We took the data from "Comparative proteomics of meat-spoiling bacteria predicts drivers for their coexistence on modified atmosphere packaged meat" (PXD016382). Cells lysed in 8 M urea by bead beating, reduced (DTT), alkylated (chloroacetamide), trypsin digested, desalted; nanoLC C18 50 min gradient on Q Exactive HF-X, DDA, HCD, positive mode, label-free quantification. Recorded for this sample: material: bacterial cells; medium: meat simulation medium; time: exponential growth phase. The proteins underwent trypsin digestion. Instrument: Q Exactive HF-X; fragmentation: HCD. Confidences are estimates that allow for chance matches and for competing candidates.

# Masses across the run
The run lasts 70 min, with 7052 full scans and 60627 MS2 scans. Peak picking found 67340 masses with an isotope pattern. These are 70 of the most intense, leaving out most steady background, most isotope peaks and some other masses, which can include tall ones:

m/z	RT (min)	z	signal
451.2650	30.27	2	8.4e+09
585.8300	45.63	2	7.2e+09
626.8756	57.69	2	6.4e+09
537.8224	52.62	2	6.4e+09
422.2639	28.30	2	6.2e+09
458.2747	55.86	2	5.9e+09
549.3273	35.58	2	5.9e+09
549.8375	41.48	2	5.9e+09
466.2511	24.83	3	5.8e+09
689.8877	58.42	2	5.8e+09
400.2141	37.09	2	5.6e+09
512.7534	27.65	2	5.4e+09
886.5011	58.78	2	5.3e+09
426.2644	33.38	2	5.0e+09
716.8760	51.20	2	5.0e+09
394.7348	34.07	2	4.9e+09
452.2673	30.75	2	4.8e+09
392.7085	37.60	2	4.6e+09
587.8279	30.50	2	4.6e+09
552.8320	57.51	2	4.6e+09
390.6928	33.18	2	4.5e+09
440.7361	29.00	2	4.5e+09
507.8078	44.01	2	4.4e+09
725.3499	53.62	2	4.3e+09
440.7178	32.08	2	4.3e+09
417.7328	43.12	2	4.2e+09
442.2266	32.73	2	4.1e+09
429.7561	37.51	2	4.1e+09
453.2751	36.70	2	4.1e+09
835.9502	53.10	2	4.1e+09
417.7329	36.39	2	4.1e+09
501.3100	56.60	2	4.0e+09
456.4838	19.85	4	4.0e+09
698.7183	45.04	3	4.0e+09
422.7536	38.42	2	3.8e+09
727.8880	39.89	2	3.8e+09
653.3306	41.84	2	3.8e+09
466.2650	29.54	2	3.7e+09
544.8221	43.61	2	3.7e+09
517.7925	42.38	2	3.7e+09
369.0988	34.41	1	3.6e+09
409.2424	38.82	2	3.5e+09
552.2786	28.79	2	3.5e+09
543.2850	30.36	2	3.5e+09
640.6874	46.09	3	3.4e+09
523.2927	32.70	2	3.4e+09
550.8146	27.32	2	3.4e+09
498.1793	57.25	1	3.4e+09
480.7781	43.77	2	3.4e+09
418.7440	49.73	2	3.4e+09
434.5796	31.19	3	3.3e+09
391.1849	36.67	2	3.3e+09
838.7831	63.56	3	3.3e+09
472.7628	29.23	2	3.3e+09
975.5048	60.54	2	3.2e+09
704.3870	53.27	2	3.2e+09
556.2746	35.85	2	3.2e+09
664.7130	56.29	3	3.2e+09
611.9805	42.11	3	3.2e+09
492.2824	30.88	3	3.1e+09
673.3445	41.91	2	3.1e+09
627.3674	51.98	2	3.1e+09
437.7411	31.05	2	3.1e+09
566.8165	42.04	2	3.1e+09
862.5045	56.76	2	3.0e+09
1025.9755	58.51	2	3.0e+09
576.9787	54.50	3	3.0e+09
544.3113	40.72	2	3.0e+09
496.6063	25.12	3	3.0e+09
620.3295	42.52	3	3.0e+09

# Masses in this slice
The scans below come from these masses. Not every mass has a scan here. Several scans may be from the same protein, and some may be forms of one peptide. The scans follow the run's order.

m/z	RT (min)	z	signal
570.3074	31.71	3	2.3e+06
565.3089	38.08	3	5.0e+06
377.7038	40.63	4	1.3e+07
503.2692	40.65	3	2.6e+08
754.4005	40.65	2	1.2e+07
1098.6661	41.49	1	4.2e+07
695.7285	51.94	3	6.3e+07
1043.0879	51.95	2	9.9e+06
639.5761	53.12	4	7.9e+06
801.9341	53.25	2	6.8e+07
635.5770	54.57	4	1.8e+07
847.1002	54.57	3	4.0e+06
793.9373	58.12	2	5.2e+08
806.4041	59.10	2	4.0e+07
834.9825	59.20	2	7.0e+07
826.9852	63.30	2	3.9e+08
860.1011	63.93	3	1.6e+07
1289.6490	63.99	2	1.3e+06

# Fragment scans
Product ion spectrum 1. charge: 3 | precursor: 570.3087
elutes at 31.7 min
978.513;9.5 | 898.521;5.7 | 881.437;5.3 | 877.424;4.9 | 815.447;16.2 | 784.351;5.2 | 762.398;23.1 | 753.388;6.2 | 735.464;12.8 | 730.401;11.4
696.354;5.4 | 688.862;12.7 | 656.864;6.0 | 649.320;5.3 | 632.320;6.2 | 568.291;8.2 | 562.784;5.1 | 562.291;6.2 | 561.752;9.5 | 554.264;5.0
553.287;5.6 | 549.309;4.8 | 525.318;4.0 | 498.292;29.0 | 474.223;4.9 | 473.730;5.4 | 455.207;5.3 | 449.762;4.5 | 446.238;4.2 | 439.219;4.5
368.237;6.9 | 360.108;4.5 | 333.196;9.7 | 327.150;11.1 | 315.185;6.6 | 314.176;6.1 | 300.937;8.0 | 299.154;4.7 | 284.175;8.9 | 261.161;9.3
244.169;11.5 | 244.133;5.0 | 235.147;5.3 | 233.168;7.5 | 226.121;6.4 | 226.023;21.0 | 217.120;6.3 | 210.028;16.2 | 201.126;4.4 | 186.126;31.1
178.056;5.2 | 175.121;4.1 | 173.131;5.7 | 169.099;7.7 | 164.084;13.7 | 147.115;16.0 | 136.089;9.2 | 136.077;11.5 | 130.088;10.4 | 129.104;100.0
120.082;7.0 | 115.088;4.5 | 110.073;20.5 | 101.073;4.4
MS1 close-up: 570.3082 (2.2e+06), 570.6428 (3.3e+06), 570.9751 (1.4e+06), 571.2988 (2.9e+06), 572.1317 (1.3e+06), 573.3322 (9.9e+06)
Potential peptides:
  GKFIEM[Oxidation]DHPLIQHK | 99%
Protein: Uracil phosphoribosyltransferase (upp, A0AB35FYW6)
Annotated peaks: y1 (147.12), y2 (284.18), y4 (525.32), y6 (735.46), y6++ (368.24), y10++ (632.32), y11++ (688.86), y12++ (762.40), b2 (186.13), b3 (333.20), y1-H2O (129.10), y1-NH3 (130.09), y11-CH4SO++ (656.86), y12-CH4SO++ (730.40), y12-H2O++ (753.39), b2-NH3 (169.10), b3-H2O (315.19), Imm-Q (101.07), Imm-H (110.07), Imm-F (120.08)

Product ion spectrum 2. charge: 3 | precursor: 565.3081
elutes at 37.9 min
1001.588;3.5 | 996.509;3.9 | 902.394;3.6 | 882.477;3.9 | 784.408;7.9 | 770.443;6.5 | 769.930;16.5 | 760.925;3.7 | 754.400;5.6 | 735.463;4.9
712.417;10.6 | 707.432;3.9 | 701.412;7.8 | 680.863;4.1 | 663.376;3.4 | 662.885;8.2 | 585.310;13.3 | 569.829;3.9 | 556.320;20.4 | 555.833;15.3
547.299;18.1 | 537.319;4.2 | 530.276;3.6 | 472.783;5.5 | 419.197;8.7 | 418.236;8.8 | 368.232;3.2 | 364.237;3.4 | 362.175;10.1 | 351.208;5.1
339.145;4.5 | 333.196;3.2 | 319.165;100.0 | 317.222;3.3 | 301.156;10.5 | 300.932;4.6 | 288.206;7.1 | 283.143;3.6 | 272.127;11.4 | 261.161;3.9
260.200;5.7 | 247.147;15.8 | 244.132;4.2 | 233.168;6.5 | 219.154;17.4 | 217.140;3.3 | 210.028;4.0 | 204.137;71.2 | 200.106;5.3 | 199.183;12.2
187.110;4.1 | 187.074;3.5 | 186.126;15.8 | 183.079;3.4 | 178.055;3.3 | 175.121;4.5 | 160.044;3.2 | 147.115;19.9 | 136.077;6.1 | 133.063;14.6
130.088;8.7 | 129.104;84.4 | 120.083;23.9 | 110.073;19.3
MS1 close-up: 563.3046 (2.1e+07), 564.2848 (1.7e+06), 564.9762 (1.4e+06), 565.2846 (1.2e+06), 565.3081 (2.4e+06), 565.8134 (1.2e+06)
Potential peptides:
  GKFIEMDHPLIQHK picked at isotope +1 | 50%
Protein: Uracil phosphoribosyltransferase (upp, A0AB35FYW6), if the peptide is right
Annotated peaks: y1 (147.12), y6 (735.46), y6++ (368.23), y11++ (680.86), y12++ (754.40), b2 (186.13), b3 (333.20), y1-H2O (129.10), y1-NH3 (130.09), Imm-H (110.07), Imm-F (120.08)

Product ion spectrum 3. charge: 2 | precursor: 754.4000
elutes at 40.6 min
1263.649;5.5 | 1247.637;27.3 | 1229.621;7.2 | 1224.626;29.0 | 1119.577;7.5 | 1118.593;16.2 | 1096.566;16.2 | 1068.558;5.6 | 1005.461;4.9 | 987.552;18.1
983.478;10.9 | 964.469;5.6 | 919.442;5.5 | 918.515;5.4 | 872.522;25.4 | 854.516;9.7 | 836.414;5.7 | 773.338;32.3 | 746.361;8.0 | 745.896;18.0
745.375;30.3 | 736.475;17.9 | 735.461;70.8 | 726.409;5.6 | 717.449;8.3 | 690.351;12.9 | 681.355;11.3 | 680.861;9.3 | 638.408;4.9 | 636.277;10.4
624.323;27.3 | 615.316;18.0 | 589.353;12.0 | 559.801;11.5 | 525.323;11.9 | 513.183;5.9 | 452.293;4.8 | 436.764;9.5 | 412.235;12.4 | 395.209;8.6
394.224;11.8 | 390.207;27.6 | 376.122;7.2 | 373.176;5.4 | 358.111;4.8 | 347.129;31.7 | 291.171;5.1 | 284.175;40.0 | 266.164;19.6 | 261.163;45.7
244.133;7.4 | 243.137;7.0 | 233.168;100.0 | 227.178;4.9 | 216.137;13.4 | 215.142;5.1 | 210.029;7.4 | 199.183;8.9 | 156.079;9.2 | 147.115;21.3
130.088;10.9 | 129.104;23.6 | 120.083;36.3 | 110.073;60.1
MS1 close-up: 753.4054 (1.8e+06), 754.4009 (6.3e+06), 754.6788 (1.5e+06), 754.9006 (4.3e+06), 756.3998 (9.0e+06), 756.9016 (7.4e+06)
Relative to scan 1, the neutral mass is about 201.12 Da lighter. The peaks in common include that scan's y1, y2, y4 and y6.
Potential peptides:
  FIEMDHPLIQHK | 99%
Protein: Uracil phosphoribosyltransferase (upp, A0AB35FYW6)
Annotated peaks: y1 (147.12), y2 (284.18), y3 (412.24), y4 (525.32), y5 (638.41), y6 (735.46), y7 (872.52), y7++ (436.76), y8 (987.55), y9 (1118.59), y9++ (559.80), y10 (1247.64), y10++ (624.32), y11++ (680.86), b2 (261.16), b3 (390.21), b5 (636.28), b6 (773.34), b8 (983.48), b9 (1096.57), b10 (1224.63), y1-H2O (129.10), y1-NH3 (130.09), y2-H2O (266.16), y3-H2O (394.22), y3-NH3 (395.21), y10-H2O (1229.62), y10-H2O++ (615.32), a2 (233.17), int LI-CO (199.18), int IE-CO (215.14), int LI (227.18), int IE (243.14), int EMD-H2O (358.11), int EMD (376.12), int PLIQ (452.29), int EMDH (513.18), int PLIQH (589.35), Imm-H (110.07), Imm-F (120.08)

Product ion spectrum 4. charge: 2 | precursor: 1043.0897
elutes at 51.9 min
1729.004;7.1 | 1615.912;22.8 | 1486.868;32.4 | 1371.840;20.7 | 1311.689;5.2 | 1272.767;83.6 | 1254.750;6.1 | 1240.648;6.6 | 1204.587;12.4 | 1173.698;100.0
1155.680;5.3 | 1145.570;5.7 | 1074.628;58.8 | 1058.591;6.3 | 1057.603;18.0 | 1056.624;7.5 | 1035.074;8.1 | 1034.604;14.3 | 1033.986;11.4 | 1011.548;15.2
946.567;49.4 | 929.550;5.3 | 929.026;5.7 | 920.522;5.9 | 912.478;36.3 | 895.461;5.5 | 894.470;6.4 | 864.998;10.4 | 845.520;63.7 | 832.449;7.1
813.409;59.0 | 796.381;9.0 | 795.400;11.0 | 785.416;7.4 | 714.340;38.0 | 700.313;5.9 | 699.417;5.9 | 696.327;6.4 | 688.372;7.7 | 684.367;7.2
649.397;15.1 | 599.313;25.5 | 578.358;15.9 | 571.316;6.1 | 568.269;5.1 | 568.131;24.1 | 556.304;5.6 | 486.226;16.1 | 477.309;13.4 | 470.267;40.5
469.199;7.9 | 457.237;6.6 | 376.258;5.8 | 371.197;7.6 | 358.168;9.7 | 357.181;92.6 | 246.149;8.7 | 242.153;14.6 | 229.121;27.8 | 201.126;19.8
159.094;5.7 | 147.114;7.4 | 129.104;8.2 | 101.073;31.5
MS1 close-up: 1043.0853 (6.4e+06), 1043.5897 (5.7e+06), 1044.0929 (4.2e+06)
Potential peptides:
  DLQLEDVVVQTPVATTTKK | 99%
Protein: Uracil phosphoribosyltransferase (upp, A0AB35FYW6)
Annotated peaks: y1 (147.11), y3 (376.26), y4 (477.31), y5 (578.36), y6 (649.40), y8 (845.52), y9 (946.57), y10 (1074.63), y11 (1173.70), y12 (1272.77), y13 (1371.84), y14 (1486.87), y15 (1615.91), y16 (1729.00), y16++ (865.00), y17++ (929.03), b2 (229.12), b3 (357.18), b4 (470.27), b5 (599.31), b6 (714.34), b7 (813.41), b8 (912.48), b9 (1011.55), b11 (1240.65), y1-H2O (129.10), y9-NH3 (929.55), y10-H2O (1056.62), y10-NH3 (1057.60), y11-H2O (1155.68), y12-H2O (1254.75), y17-NH3++ (920.52), b6-H2O (696.33), b7-H2O (795.40), b7-NH3 (796.38), b8-H2O (894.47), a2 (201.13), a5 (571.32), a7 (785.42), int LQ (242.15), int LED (358.17), int QLE (371.20), int LEDV (457.24), int QLED (486.23), Imm-Q (101.07)

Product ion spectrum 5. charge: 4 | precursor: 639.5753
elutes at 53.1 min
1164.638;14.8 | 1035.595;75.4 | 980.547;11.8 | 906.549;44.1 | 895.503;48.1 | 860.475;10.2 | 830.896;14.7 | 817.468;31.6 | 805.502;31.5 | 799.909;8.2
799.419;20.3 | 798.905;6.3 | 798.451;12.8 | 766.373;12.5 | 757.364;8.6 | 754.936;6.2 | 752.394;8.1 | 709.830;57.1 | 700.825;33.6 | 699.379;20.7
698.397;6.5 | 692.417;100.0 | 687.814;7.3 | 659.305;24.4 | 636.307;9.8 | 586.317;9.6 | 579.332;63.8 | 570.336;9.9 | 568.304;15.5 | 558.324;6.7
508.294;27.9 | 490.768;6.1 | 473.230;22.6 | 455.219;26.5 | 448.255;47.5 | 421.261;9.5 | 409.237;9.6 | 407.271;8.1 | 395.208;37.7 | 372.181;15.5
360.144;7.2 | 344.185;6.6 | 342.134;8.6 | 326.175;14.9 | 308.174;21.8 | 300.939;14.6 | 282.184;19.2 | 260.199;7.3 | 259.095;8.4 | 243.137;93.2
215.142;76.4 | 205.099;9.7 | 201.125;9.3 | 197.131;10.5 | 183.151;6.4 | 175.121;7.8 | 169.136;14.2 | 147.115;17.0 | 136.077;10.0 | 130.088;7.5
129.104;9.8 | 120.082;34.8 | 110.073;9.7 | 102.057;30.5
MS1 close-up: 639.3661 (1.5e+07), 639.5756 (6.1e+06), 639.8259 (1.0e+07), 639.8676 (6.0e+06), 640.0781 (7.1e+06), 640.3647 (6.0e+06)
Potential peptides:
  IGHIGM[Oxidation]YRDEETLEPVEYFIK | 99%
Protein: Uracil phosphoribosyltransferase (upp, A0AB35FYW6)
Annotated peaks: y1 (147.12), y2 (260.20), y3 (407.27), y4 (570.34), y5 (699.38), y6 (798.45), y7 (895.50), y7++ (448.26), b3 (308.17), b4 (421.26), b11++ (659.31), b12++ (709.83), b13++ (766.37), b14++ (830.90), y1-H2O (129.10), y1-NH3 (130.09), b12-H2O++ (700.83), b13-H2O++ (757.36), int EPV (326.18), int EET-H2O (342.13), int ETL (344.19), int EET (360.14), int EPVE (455.22), int EETL (473.23), int PVEYF (636.31), Imm-E (102.06), Imm-H (110.07), Imm-F (120.08), Imm-Y (136.08)

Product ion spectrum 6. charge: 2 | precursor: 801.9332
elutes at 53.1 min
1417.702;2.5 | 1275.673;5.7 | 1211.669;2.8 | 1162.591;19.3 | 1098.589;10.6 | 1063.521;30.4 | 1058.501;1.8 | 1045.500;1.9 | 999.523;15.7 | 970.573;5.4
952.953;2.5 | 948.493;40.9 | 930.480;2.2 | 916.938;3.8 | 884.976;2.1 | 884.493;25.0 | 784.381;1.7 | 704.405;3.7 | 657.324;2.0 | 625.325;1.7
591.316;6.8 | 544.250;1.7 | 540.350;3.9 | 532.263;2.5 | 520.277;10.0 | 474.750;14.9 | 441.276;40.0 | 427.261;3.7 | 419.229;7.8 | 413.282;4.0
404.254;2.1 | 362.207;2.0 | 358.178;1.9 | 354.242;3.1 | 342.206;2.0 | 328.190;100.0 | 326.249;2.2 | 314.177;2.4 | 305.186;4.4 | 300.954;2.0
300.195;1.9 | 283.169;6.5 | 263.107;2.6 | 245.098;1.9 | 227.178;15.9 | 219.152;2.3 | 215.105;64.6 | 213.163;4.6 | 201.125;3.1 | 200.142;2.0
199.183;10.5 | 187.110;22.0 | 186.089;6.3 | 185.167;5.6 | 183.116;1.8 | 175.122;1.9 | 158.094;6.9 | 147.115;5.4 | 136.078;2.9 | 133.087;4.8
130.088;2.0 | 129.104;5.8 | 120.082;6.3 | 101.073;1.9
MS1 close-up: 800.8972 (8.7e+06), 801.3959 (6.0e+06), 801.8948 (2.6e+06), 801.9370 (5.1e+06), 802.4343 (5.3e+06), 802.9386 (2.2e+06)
Potential peptides:
  DVLLVDPM[Oxidation]LATGGSAK | 99%
Protein: Uracil phosphoribosyltransferase (upp, A0AB35FYW6)
Annotated peaks: y1 (147.12), y3 (305.19), y4 (362.21), y5 (419.23), y6 (520.28), y7 (591.32), y8 (704.41), y10 (948.49), y10++ (474.75), y11 (1063.52), y11++ (532.26), y12 (1162.59), y13 (1275.67), b2 (215.11), b3 (328.19), b4 (441.28), b5 (540.35), y1-H2O (129.10), y1-NH3 (130.09), y2-H2O (200.14), y2-NH3 (201.13), y10-CH4SO (884.49), y10-H2O (930.48), y11-CH4SO (999.52), y12-CH4SO (1098.59), a2 (187.11), a3 (300.20), a4 (413.28), int VL-CO (185.17), int LL-CO (199.18), int VL (213.16), int LL (227.18), int PM[Oxidation] (245.10), int VLL (326.25)

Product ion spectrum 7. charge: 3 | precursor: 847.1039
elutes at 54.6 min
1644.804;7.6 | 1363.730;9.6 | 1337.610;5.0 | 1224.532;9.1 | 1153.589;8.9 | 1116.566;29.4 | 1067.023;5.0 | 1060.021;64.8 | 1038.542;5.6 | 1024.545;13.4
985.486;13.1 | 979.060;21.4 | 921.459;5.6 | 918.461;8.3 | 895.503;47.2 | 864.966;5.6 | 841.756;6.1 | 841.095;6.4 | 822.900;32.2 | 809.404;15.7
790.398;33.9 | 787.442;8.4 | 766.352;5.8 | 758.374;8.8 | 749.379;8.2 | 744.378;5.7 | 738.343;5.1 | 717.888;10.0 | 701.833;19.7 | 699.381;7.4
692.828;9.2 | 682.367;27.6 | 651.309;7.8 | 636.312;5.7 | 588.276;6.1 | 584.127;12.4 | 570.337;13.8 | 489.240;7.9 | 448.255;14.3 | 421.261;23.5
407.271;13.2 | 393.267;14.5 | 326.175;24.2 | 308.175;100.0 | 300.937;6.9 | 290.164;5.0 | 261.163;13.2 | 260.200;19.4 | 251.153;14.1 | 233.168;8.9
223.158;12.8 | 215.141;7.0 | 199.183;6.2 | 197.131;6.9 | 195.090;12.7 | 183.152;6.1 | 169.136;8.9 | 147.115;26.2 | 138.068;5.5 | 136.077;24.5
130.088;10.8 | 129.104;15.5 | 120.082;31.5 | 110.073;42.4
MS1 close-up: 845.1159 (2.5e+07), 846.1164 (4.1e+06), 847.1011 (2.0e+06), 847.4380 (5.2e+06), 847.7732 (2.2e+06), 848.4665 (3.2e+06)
Compared with scan 5, this peptide measures about 15.98 Da lighter. Recurring here: that scan's b4, y1, y2, y3, y4, y5, y7 and y7++. Moved by the same mass, divided by the ion's charge: scan 5's b11++ to 651.31, b12++ to 701.83, b13++ to 758.37, b14++ to 822.90.
Potential peptides:
  IGHIGMYRDEETLEPVEYFIK | 99%
Protein: Uracil phosphoribosyltransferase (upp, A0AB35FYW6)
Annotated peaks: y1 (147.12), y2 (260.20), y3 (407.27), y4 (570.34), y5 (699.38), y7 (895.50), y7++ (448.26), y8 (1024.55), y17++ (1060.02), y18++ (1116.57), y19+++ (790.40), y20+++ (809.40), b3 (308.18), b4 (421.26), b11++ (651.31), b12++ (701.83), b13++ (758.37), b14 (1644.80), b14++ (822.90), b17++ (985.49), b18++ (1067.02), y1-H2O (129.10), y1-NH3 (130.09), b3-H2O (290.16), b12-H2O++ (692.83), a4 (393.27), precursor-H2O+++ (841.10), int PV-CO (169.14), int GH (195.09), int PV (197.13), int TL (215.14), int HI-CO (223.16), int FI-CO (233.17), int HI (251.15), int FI (261.16), int EPV (326.18), int PVEY (489.24), int PVEYF (636.31), Imm-H (110.07), Imm-F (120.08), Imm-Y (136.08)

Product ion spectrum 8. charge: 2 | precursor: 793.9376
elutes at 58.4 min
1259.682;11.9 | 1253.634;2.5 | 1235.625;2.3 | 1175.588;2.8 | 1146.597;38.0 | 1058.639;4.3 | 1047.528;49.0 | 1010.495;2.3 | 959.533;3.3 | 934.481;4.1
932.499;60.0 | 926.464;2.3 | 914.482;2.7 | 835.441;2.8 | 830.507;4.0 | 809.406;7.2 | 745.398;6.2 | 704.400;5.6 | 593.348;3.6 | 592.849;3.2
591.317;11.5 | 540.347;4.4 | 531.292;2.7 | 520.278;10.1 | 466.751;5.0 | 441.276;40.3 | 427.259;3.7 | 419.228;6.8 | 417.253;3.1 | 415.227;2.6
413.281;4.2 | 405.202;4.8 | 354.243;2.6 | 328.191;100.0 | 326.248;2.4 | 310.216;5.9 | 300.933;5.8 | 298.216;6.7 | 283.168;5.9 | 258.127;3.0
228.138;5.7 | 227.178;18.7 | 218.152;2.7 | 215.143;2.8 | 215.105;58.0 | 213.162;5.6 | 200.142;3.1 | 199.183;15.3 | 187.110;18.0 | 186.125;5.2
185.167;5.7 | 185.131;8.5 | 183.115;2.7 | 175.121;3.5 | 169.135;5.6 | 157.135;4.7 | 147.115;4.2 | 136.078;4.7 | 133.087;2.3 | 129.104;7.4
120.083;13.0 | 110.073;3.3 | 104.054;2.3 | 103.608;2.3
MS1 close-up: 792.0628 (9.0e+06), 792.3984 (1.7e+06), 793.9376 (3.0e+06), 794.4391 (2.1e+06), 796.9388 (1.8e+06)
Against scan 6, this peptide measures about 15.99 Da lighter. Shared peaks include scan 6's b3, b4, b5, y1, y5, y6, y7 and y8. Moved by the same mass, divided by the ion's charge: scan 6's y10 to 932.50, y10++ to 466.75, y11 to 1047.53, y12 to 1146.60, y13 to 1259.68.
Potential peptides:
  DVLLVDPMLATGGSAK | 99%
Protein: Uracil phosphoribosyltransferase (upp, A0AB35FYW6)
Annotated peaks: y1 (147.12), y2 (218.15), y5 (419.23), y6 (520.28), y7 (591.32), y8 (704.40), y9 (835.44), y10 (932.50), y10++ (466.75), y11 (1047.53), y12 (1146.60), y13 (1259.68), b2 (215.11), b3 (328.19), b4 (441.28), b5 (540.35), y1-H2O (129.10), y2-H2O (200.14), y10-H2O (914.48), a2 (187.11), a4 (413.28), int LA-CO (157.14), int LA (185.13), int VL-CO (185.17), int LL-CO (199.18), int VL (213.16), int LL (227.18), int VLL (326.25), Imm-M (104.05)

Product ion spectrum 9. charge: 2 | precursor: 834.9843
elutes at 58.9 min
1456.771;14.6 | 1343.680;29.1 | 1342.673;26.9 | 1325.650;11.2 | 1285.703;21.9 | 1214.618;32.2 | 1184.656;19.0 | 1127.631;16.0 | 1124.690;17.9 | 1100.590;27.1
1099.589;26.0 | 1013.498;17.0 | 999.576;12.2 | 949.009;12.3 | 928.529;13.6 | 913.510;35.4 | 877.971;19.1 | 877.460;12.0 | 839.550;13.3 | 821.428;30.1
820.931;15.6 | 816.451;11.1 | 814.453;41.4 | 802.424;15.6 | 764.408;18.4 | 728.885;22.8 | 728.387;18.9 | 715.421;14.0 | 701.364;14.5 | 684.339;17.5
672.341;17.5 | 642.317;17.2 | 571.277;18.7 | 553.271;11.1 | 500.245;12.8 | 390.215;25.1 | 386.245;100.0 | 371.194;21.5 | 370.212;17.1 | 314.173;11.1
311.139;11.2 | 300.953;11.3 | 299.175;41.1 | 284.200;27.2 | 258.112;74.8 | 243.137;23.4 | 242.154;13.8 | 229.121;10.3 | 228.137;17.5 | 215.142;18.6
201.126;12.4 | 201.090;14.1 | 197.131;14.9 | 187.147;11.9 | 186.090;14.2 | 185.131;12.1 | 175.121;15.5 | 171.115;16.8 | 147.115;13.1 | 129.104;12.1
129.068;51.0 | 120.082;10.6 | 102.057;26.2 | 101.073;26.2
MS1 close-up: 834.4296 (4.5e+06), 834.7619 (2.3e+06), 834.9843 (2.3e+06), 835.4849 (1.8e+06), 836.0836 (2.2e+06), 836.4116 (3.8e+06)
Potential peptides:
  AGLGM[Oxidation]VDGIVQLIPAAK | 90%
Protein: Uracil phosphoribosyltransferase (upp, A0AB35FYW6)
Annotated peaks: y1 (147.12), y4 (386.25), y8 (839.55), y11 (1124.69), b2 (129.07), b3 (242.15), b4 (299.18), y1-H2O (129.10), y2-NH3 (201.13), a2 (101.07), int GLG (228.14)

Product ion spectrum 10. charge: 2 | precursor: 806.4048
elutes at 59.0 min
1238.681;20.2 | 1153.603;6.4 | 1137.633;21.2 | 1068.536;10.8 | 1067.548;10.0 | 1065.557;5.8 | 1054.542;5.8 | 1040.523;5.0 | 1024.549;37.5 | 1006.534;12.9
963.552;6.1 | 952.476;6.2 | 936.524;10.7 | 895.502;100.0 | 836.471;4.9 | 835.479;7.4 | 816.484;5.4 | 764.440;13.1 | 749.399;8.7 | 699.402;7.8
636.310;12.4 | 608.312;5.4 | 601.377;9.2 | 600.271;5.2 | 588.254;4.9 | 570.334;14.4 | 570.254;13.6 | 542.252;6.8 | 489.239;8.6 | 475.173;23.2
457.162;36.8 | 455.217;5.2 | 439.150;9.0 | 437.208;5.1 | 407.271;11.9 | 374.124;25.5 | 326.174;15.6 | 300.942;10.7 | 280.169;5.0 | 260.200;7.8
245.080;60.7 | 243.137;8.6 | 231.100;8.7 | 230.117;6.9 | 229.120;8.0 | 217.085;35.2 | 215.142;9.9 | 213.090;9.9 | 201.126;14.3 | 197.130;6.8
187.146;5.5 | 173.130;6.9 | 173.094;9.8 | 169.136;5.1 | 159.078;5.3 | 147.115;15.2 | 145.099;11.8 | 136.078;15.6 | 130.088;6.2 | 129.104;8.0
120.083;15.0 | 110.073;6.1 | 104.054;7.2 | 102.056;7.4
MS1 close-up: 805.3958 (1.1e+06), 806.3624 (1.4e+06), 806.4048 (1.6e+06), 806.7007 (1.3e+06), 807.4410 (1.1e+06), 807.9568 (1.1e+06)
Against scan 7, this peptide measures about 927.49 Da lighter. Shared peaks include scan 7's y1, y2, y3, y4, y7 and y8.
Potential peptides:
  DEETLEPVEYFIK | 99%
Protein: Uracil phosphoribosyltransferase (upp, A0AB35FYW6)
Annotated peaks: y1 (147.12), y2 (260.20), y3 (407.27), y4 (570.33), y7 (895.50), y8 (1024.55), y9 (1137.63), y10 (1238.68), b2 (245.08), b3 (374.12), b4 (475.17), b5 (588.25), y1-H2O (129.10), y1-NH3 (130.09), y8-H2O (1006.53), b4-H2O (457.16), a2 (217.09), int PV-CO (169.14), int TL-CO (187.15), int PV (197.13), int VE-CO (201.13), int ET-H2O (213.09), int TL (215.14), int VE (229.12), int ET (231.10), int LE (243.14), int EPV (326.17), int EPVE (455.22), int PVEY (489.24), int PVEYF (636.31), int PVEYFI (749.40), Imm-E (102.06), Imm-F (120.08), Imm-Y (136.08)

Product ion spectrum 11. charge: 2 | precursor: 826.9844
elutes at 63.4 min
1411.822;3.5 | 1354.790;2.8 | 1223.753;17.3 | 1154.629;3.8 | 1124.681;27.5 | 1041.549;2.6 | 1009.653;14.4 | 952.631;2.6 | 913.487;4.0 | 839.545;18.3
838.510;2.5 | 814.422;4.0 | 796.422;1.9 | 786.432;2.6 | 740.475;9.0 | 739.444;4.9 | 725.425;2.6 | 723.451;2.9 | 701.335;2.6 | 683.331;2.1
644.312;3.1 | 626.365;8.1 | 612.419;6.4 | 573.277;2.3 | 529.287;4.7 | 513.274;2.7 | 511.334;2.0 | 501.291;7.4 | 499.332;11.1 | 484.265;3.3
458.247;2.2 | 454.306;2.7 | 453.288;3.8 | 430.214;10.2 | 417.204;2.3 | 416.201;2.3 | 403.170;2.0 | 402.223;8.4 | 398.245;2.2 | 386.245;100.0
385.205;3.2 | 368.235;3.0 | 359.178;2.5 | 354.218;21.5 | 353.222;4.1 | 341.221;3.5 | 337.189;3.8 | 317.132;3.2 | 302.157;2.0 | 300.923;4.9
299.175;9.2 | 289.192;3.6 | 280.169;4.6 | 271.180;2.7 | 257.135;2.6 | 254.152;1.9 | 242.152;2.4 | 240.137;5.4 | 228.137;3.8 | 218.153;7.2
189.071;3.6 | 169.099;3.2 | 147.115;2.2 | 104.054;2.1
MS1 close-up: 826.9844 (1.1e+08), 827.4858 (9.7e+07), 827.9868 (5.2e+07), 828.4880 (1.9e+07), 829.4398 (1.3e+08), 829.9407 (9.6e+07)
Against scan 9, the neutral mass is about 16.00 Da lighter. Recurring here: scan 9's b3, b4, y1, y4, y8 and y11.
Potential peptides:
  AGLGMVDGIVQLIPAAK | 99%
Protein: Uracil phosphoribosyltransferase (upp, A0AB35FYW6)
Annotated peaks: y1 (147.12), y2 (218.15), y3 (289.19), y4 (386.25), y5 (499.33), y6 (612.42), y7 (740.48), y8 (839.55), y9 (952.63), y10 (1009.65), y11 (1124.68), y12 (1223.75), y13 (1354.79), y14 (1411.82), b3 (242.15), b4 (299.18), b5 (430.21), b6 (529.29), b7 (644.31), b8 (701.34), b9 (814.42), b10 (913.49), b11 (1041.55), b12 (1154.63), y3-H2O (271.18), y4-H2O (368.24), y7-NH3 (723.45), b8-H2O (683.33), a5 (402.22), a6 (501.29), a9 (786.43), int PA (169.10), int GM (189.07), int VQ (228.14), int PAA (240.14), int LGM (302.16), int IVQ (341.22), int IPAA (353.22), int GLGM (359.18), int GIVQ (398.25), int GMVD (403.17), int IVQL (454.31), Imm-M (104.05)

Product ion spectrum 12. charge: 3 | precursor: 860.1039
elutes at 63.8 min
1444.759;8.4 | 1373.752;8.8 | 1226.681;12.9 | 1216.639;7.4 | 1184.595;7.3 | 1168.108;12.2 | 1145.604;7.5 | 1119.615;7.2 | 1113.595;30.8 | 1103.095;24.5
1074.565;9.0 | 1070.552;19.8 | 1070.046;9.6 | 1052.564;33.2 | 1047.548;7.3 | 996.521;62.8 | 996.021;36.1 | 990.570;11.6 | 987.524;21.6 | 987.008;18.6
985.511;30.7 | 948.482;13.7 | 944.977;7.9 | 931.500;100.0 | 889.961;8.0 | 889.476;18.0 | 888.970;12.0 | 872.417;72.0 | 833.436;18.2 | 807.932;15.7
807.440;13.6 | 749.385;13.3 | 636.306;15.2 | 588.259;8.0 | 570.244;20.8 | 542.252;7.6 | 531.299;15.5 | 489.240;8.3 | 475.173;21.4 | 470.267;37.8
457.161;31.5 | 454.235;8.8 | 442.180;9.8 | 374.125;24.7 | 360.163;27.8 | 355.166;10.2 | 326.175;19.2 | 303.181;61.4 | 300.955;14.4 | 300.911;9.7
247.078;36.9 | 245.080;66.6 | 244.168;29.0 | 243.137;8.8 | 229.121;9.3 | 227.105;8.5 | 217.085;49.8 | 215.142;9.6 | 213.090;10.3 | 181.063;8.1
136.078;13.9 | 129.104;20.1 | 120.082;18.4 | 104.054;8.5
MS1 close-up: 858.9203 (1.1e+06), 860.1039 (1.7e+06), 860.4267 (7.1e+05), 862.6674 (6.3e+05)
Compared with scan 10, this peptide measures about 966.49 Da heavier. Recurring here: scan 10's b2, b3, b4 and b5. Shifted by that mass: scan 10's y1 to 1113.60 (y9 here), y2 to 1226.68 (y10 here), y3 to 1373.75 (y11 here).
Potential peptides:
  DEETLEPVEYFIKLPEDIDQR | 99%
Protein: Uracil phosphoribosyltransferase (upp, A0AB35FYW6)
Annotated peaks: y2 (303.18), y4 (531.30), y7 (872.42), y8 (985.51), y9 (1113.60), y10 (1226.68), y11 (1373.75), y13++ (833.44), y15++ (931.50), y16++ (996.02), y17++ (1052.56), y18++ (1103.10), b2 (245.08), b3 (374.13), b4 (475.17), b5 (588.26), y16-H2O++ (987.01), y16-NH3++ (987.52), b4-H2O (457.16), b5-H2O (570.24), a2 (217.09), int TL (215.14), int EP (227.11), int VE (229.12), int LE (243.14), int EPV (326.18), int PVEY (489.24), int PVEYF (636.31), Imm-F (120.08), Imm-Y (136.08), y16++ 13C (996.52)

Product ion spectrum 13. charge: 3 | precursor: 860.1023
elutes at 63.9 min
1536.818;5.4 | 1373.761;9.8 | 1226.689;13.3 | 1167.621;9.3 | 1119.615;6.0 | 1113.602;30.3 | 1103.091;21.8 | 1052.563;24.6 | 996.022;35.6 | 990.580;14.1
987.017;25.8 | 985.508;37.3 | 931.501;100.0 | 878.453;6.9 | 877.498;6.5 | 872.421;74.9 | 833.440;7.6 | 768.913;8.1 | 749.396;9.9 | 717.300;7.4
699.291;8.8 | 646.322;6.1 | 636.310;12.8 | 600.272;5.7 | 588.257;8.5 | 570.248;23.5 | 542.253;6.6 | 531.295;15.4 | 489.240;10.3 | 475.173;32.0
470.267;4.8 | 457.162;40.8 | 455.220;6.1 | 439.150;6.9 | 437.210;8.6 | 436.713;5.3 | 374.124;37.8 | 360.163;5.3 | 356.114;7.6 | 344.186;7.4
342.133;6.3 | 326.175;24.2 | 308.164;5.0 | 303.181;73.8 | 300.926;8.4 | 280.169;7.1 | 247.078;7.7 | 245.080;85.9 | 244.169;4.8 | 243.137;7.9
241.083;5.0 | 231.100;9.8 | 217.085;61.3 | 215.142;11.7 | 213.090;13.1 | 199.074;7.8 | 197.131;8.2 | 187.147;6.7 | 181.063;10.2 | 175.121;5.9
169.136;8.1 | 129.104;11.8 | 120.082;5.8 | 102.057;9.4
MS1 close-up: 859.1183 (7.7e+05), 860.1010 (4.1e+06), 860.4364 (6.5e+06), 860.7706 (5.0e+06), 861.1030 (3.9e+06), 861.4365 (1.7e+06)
The same precursor as scan 12 and at about the same time. Shared peaks include scan 12's y9, y10, y11, y13++, y15++, y16++, y17++ and y18++.
Potential peptides:
  DEETLEPVEYFIKLPEDIDQR | 99%
Protein: Uracil phosphoribosyltransferase (upp, A0AB35FYW6)
Annotated peaks: y1 (175.12), y2 (303.18), y4 (531.30), y5 (646.32), y7 (872.42), y7++ (436.71), y8 (985.51), y9 (1113.60), y10 (1226.69), y11 (1373.76), y12 (1536.82), y12++ (768.91), y13++ (833.44), y15++ (931.50), y16++ (996.02), y17++ (1052.56), y18++ (1103.09), y19++ (1167.62), b2 (245.08), b3 (374.12), b4 (475.17), b5 (588.26), b6 (717.30), y16-H2O++ (987.02), b3-H2O (356.11), b4-H2O (457.16), b5-H2O (570.25), b6-H2O (699.29), a2 (217.09), int PV-CO (169.14), int TL-CO (187.15), int PV (197.13), int ET-H2O (213.09), int TL (215.14), int ET (231.10), int LE (243.14), int EPV-H2O (308.16), int EPV (326.18), int PED (342.13), int ETL (344.19), int EPVE (455.22), int PVEY (489.24), int PVEYF (636.31), int PVEYFI (749.40), Imm-E (102.06), Imm-F (120.08)

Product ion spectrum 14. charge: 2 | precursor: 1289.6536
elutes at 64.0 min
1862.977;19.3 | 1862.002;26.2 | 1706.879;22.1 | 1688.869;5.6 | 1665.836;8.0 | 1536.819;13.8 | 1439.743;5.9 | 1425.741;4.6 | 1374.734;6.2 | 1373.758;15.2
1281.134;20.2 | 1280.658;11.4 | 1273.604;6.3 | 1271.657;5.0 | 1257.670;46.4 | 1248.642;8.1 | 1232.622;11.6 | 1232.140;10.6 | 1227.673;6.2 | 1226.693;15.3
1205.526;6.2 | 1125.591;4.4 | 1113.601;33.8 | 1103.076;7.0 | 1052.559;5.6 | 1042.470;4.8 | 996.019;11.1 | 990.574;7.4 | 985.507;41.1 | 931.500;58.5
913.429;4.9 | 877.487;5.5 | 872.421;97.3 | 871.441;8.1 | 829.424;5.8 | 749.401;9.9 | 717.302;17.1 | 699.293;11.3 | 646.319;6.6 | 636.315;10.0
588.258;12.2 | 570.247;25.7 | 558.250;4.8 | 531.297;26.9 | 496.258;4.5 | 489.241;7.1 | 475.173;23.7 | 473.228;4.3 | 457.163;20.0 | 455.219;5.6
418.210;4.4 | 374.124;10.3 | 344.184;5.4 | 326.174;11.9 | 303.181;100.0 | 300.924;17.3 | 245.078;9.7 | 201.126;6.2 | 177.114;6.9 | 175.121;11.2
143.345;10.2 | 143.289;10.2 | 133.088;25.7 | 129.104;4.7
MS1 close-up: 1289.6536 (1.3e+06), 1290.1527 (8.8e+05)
Same neutral mass as scan 12, in a different charge state and at about the same time. Shared peaks include that scan's y8, y9, y10, y11, y15++, y16++, y17++ and y18++.
Potential peptides:
  DEETLEPVEYFIKLPEDIDQR | 99%
Protein: Uracil phosphoribosyltransferase (upp, A0AB35FYW6)
Annotated peaks: y1 (175.12), y2 (303.18), y3 (418.21), y4 (531.30), y5 (646.32), y7 (872.42), y8 (985.51), y9 (1113.60), y10 (1226.69), y11 (1373.76), y12 (1536.82), y15 (1862.00), y15++ (931.50), y16++ (996.02), y17++ (1052.56), y18++ (1103.08), y20++ (1232.14), b2 (245.08), b3 (374.12), b4 (475.17), b5 (588.26), b6 (717.30), b8 (913.43), b9 (1042.47), b10 (1205.53), b14 (1706.88), b4-H2O (457.16), b5-H2O (570.25), b6-H2O (699.29), b14-H2O (1688.87), precursor-H2O++ (1280.66), precursor-NH3++ (1281.13), int EPV (326.17), int ETL (344.18), int EPVE (455.22), int EETL (473.23), int PVEY (489.24), int PVEYFI (749.40)

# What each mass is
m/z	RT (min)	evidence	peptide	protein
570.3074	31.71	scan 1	GKFIEM[Oxidation]DHPLIQHK	upp
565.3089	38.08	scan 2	GKFIEMDHPLIQHK picked at isotope +1 (uncertain)	upp, if the peptide is right
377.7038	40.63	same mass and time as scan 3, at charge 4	FIEMDHPLIQHK	upp
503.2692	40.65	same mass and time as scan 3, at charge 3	FIEMDHPLIQHK	upp
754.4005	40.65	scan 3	FIEMDHPLIQHK	upp
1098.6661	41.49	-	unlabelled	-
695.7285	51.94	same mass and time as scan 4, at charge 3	DLQLEDVVVQTPVATTTKK	upp
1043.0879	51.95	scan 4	DLQLEDVVVQTPVATTTKK	upp
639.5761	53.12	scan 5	IGHIGM[Oxidation]YRDEETLEPVEYFIK	upp
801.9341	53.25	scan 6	DVLLVDPM[Oxidation]LATGGSAK	upp
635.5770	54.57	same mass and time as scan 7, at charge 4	IGHIGMYRDEETLEPVEYFIK	upp
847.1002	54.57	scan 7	IGHIGMYRDEETLEPVEYFIK	upp
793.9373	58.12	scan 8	DVLLVDPMLATGGSAK	upp
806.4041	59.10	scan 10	DEETLEPVEYFIK	upp
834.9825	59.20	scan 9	AGLGM[Oxidation]VDGIVQLIPAAK	upp
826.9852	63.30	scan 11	AGLGMVDGIVQLIPAAK	upp
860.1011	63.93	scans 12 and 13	DEETLEPVEYFIKLPEDIDQR	upp
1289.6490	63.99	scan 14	DEETLEPVEYFIKLPEDIDQR	upp

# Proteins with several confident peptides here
- Scans 1, 3, 4, 5, 6, 7, 8, 9, 10, 11, 12, 13 and 14: 8 peptides of Uracil phosphoribosyltransferase (upp, A0AB35FYW6). These scans cover residues 2-15, 47-65 and 80-141 of its 209 residues. Scan 2 may belong here too.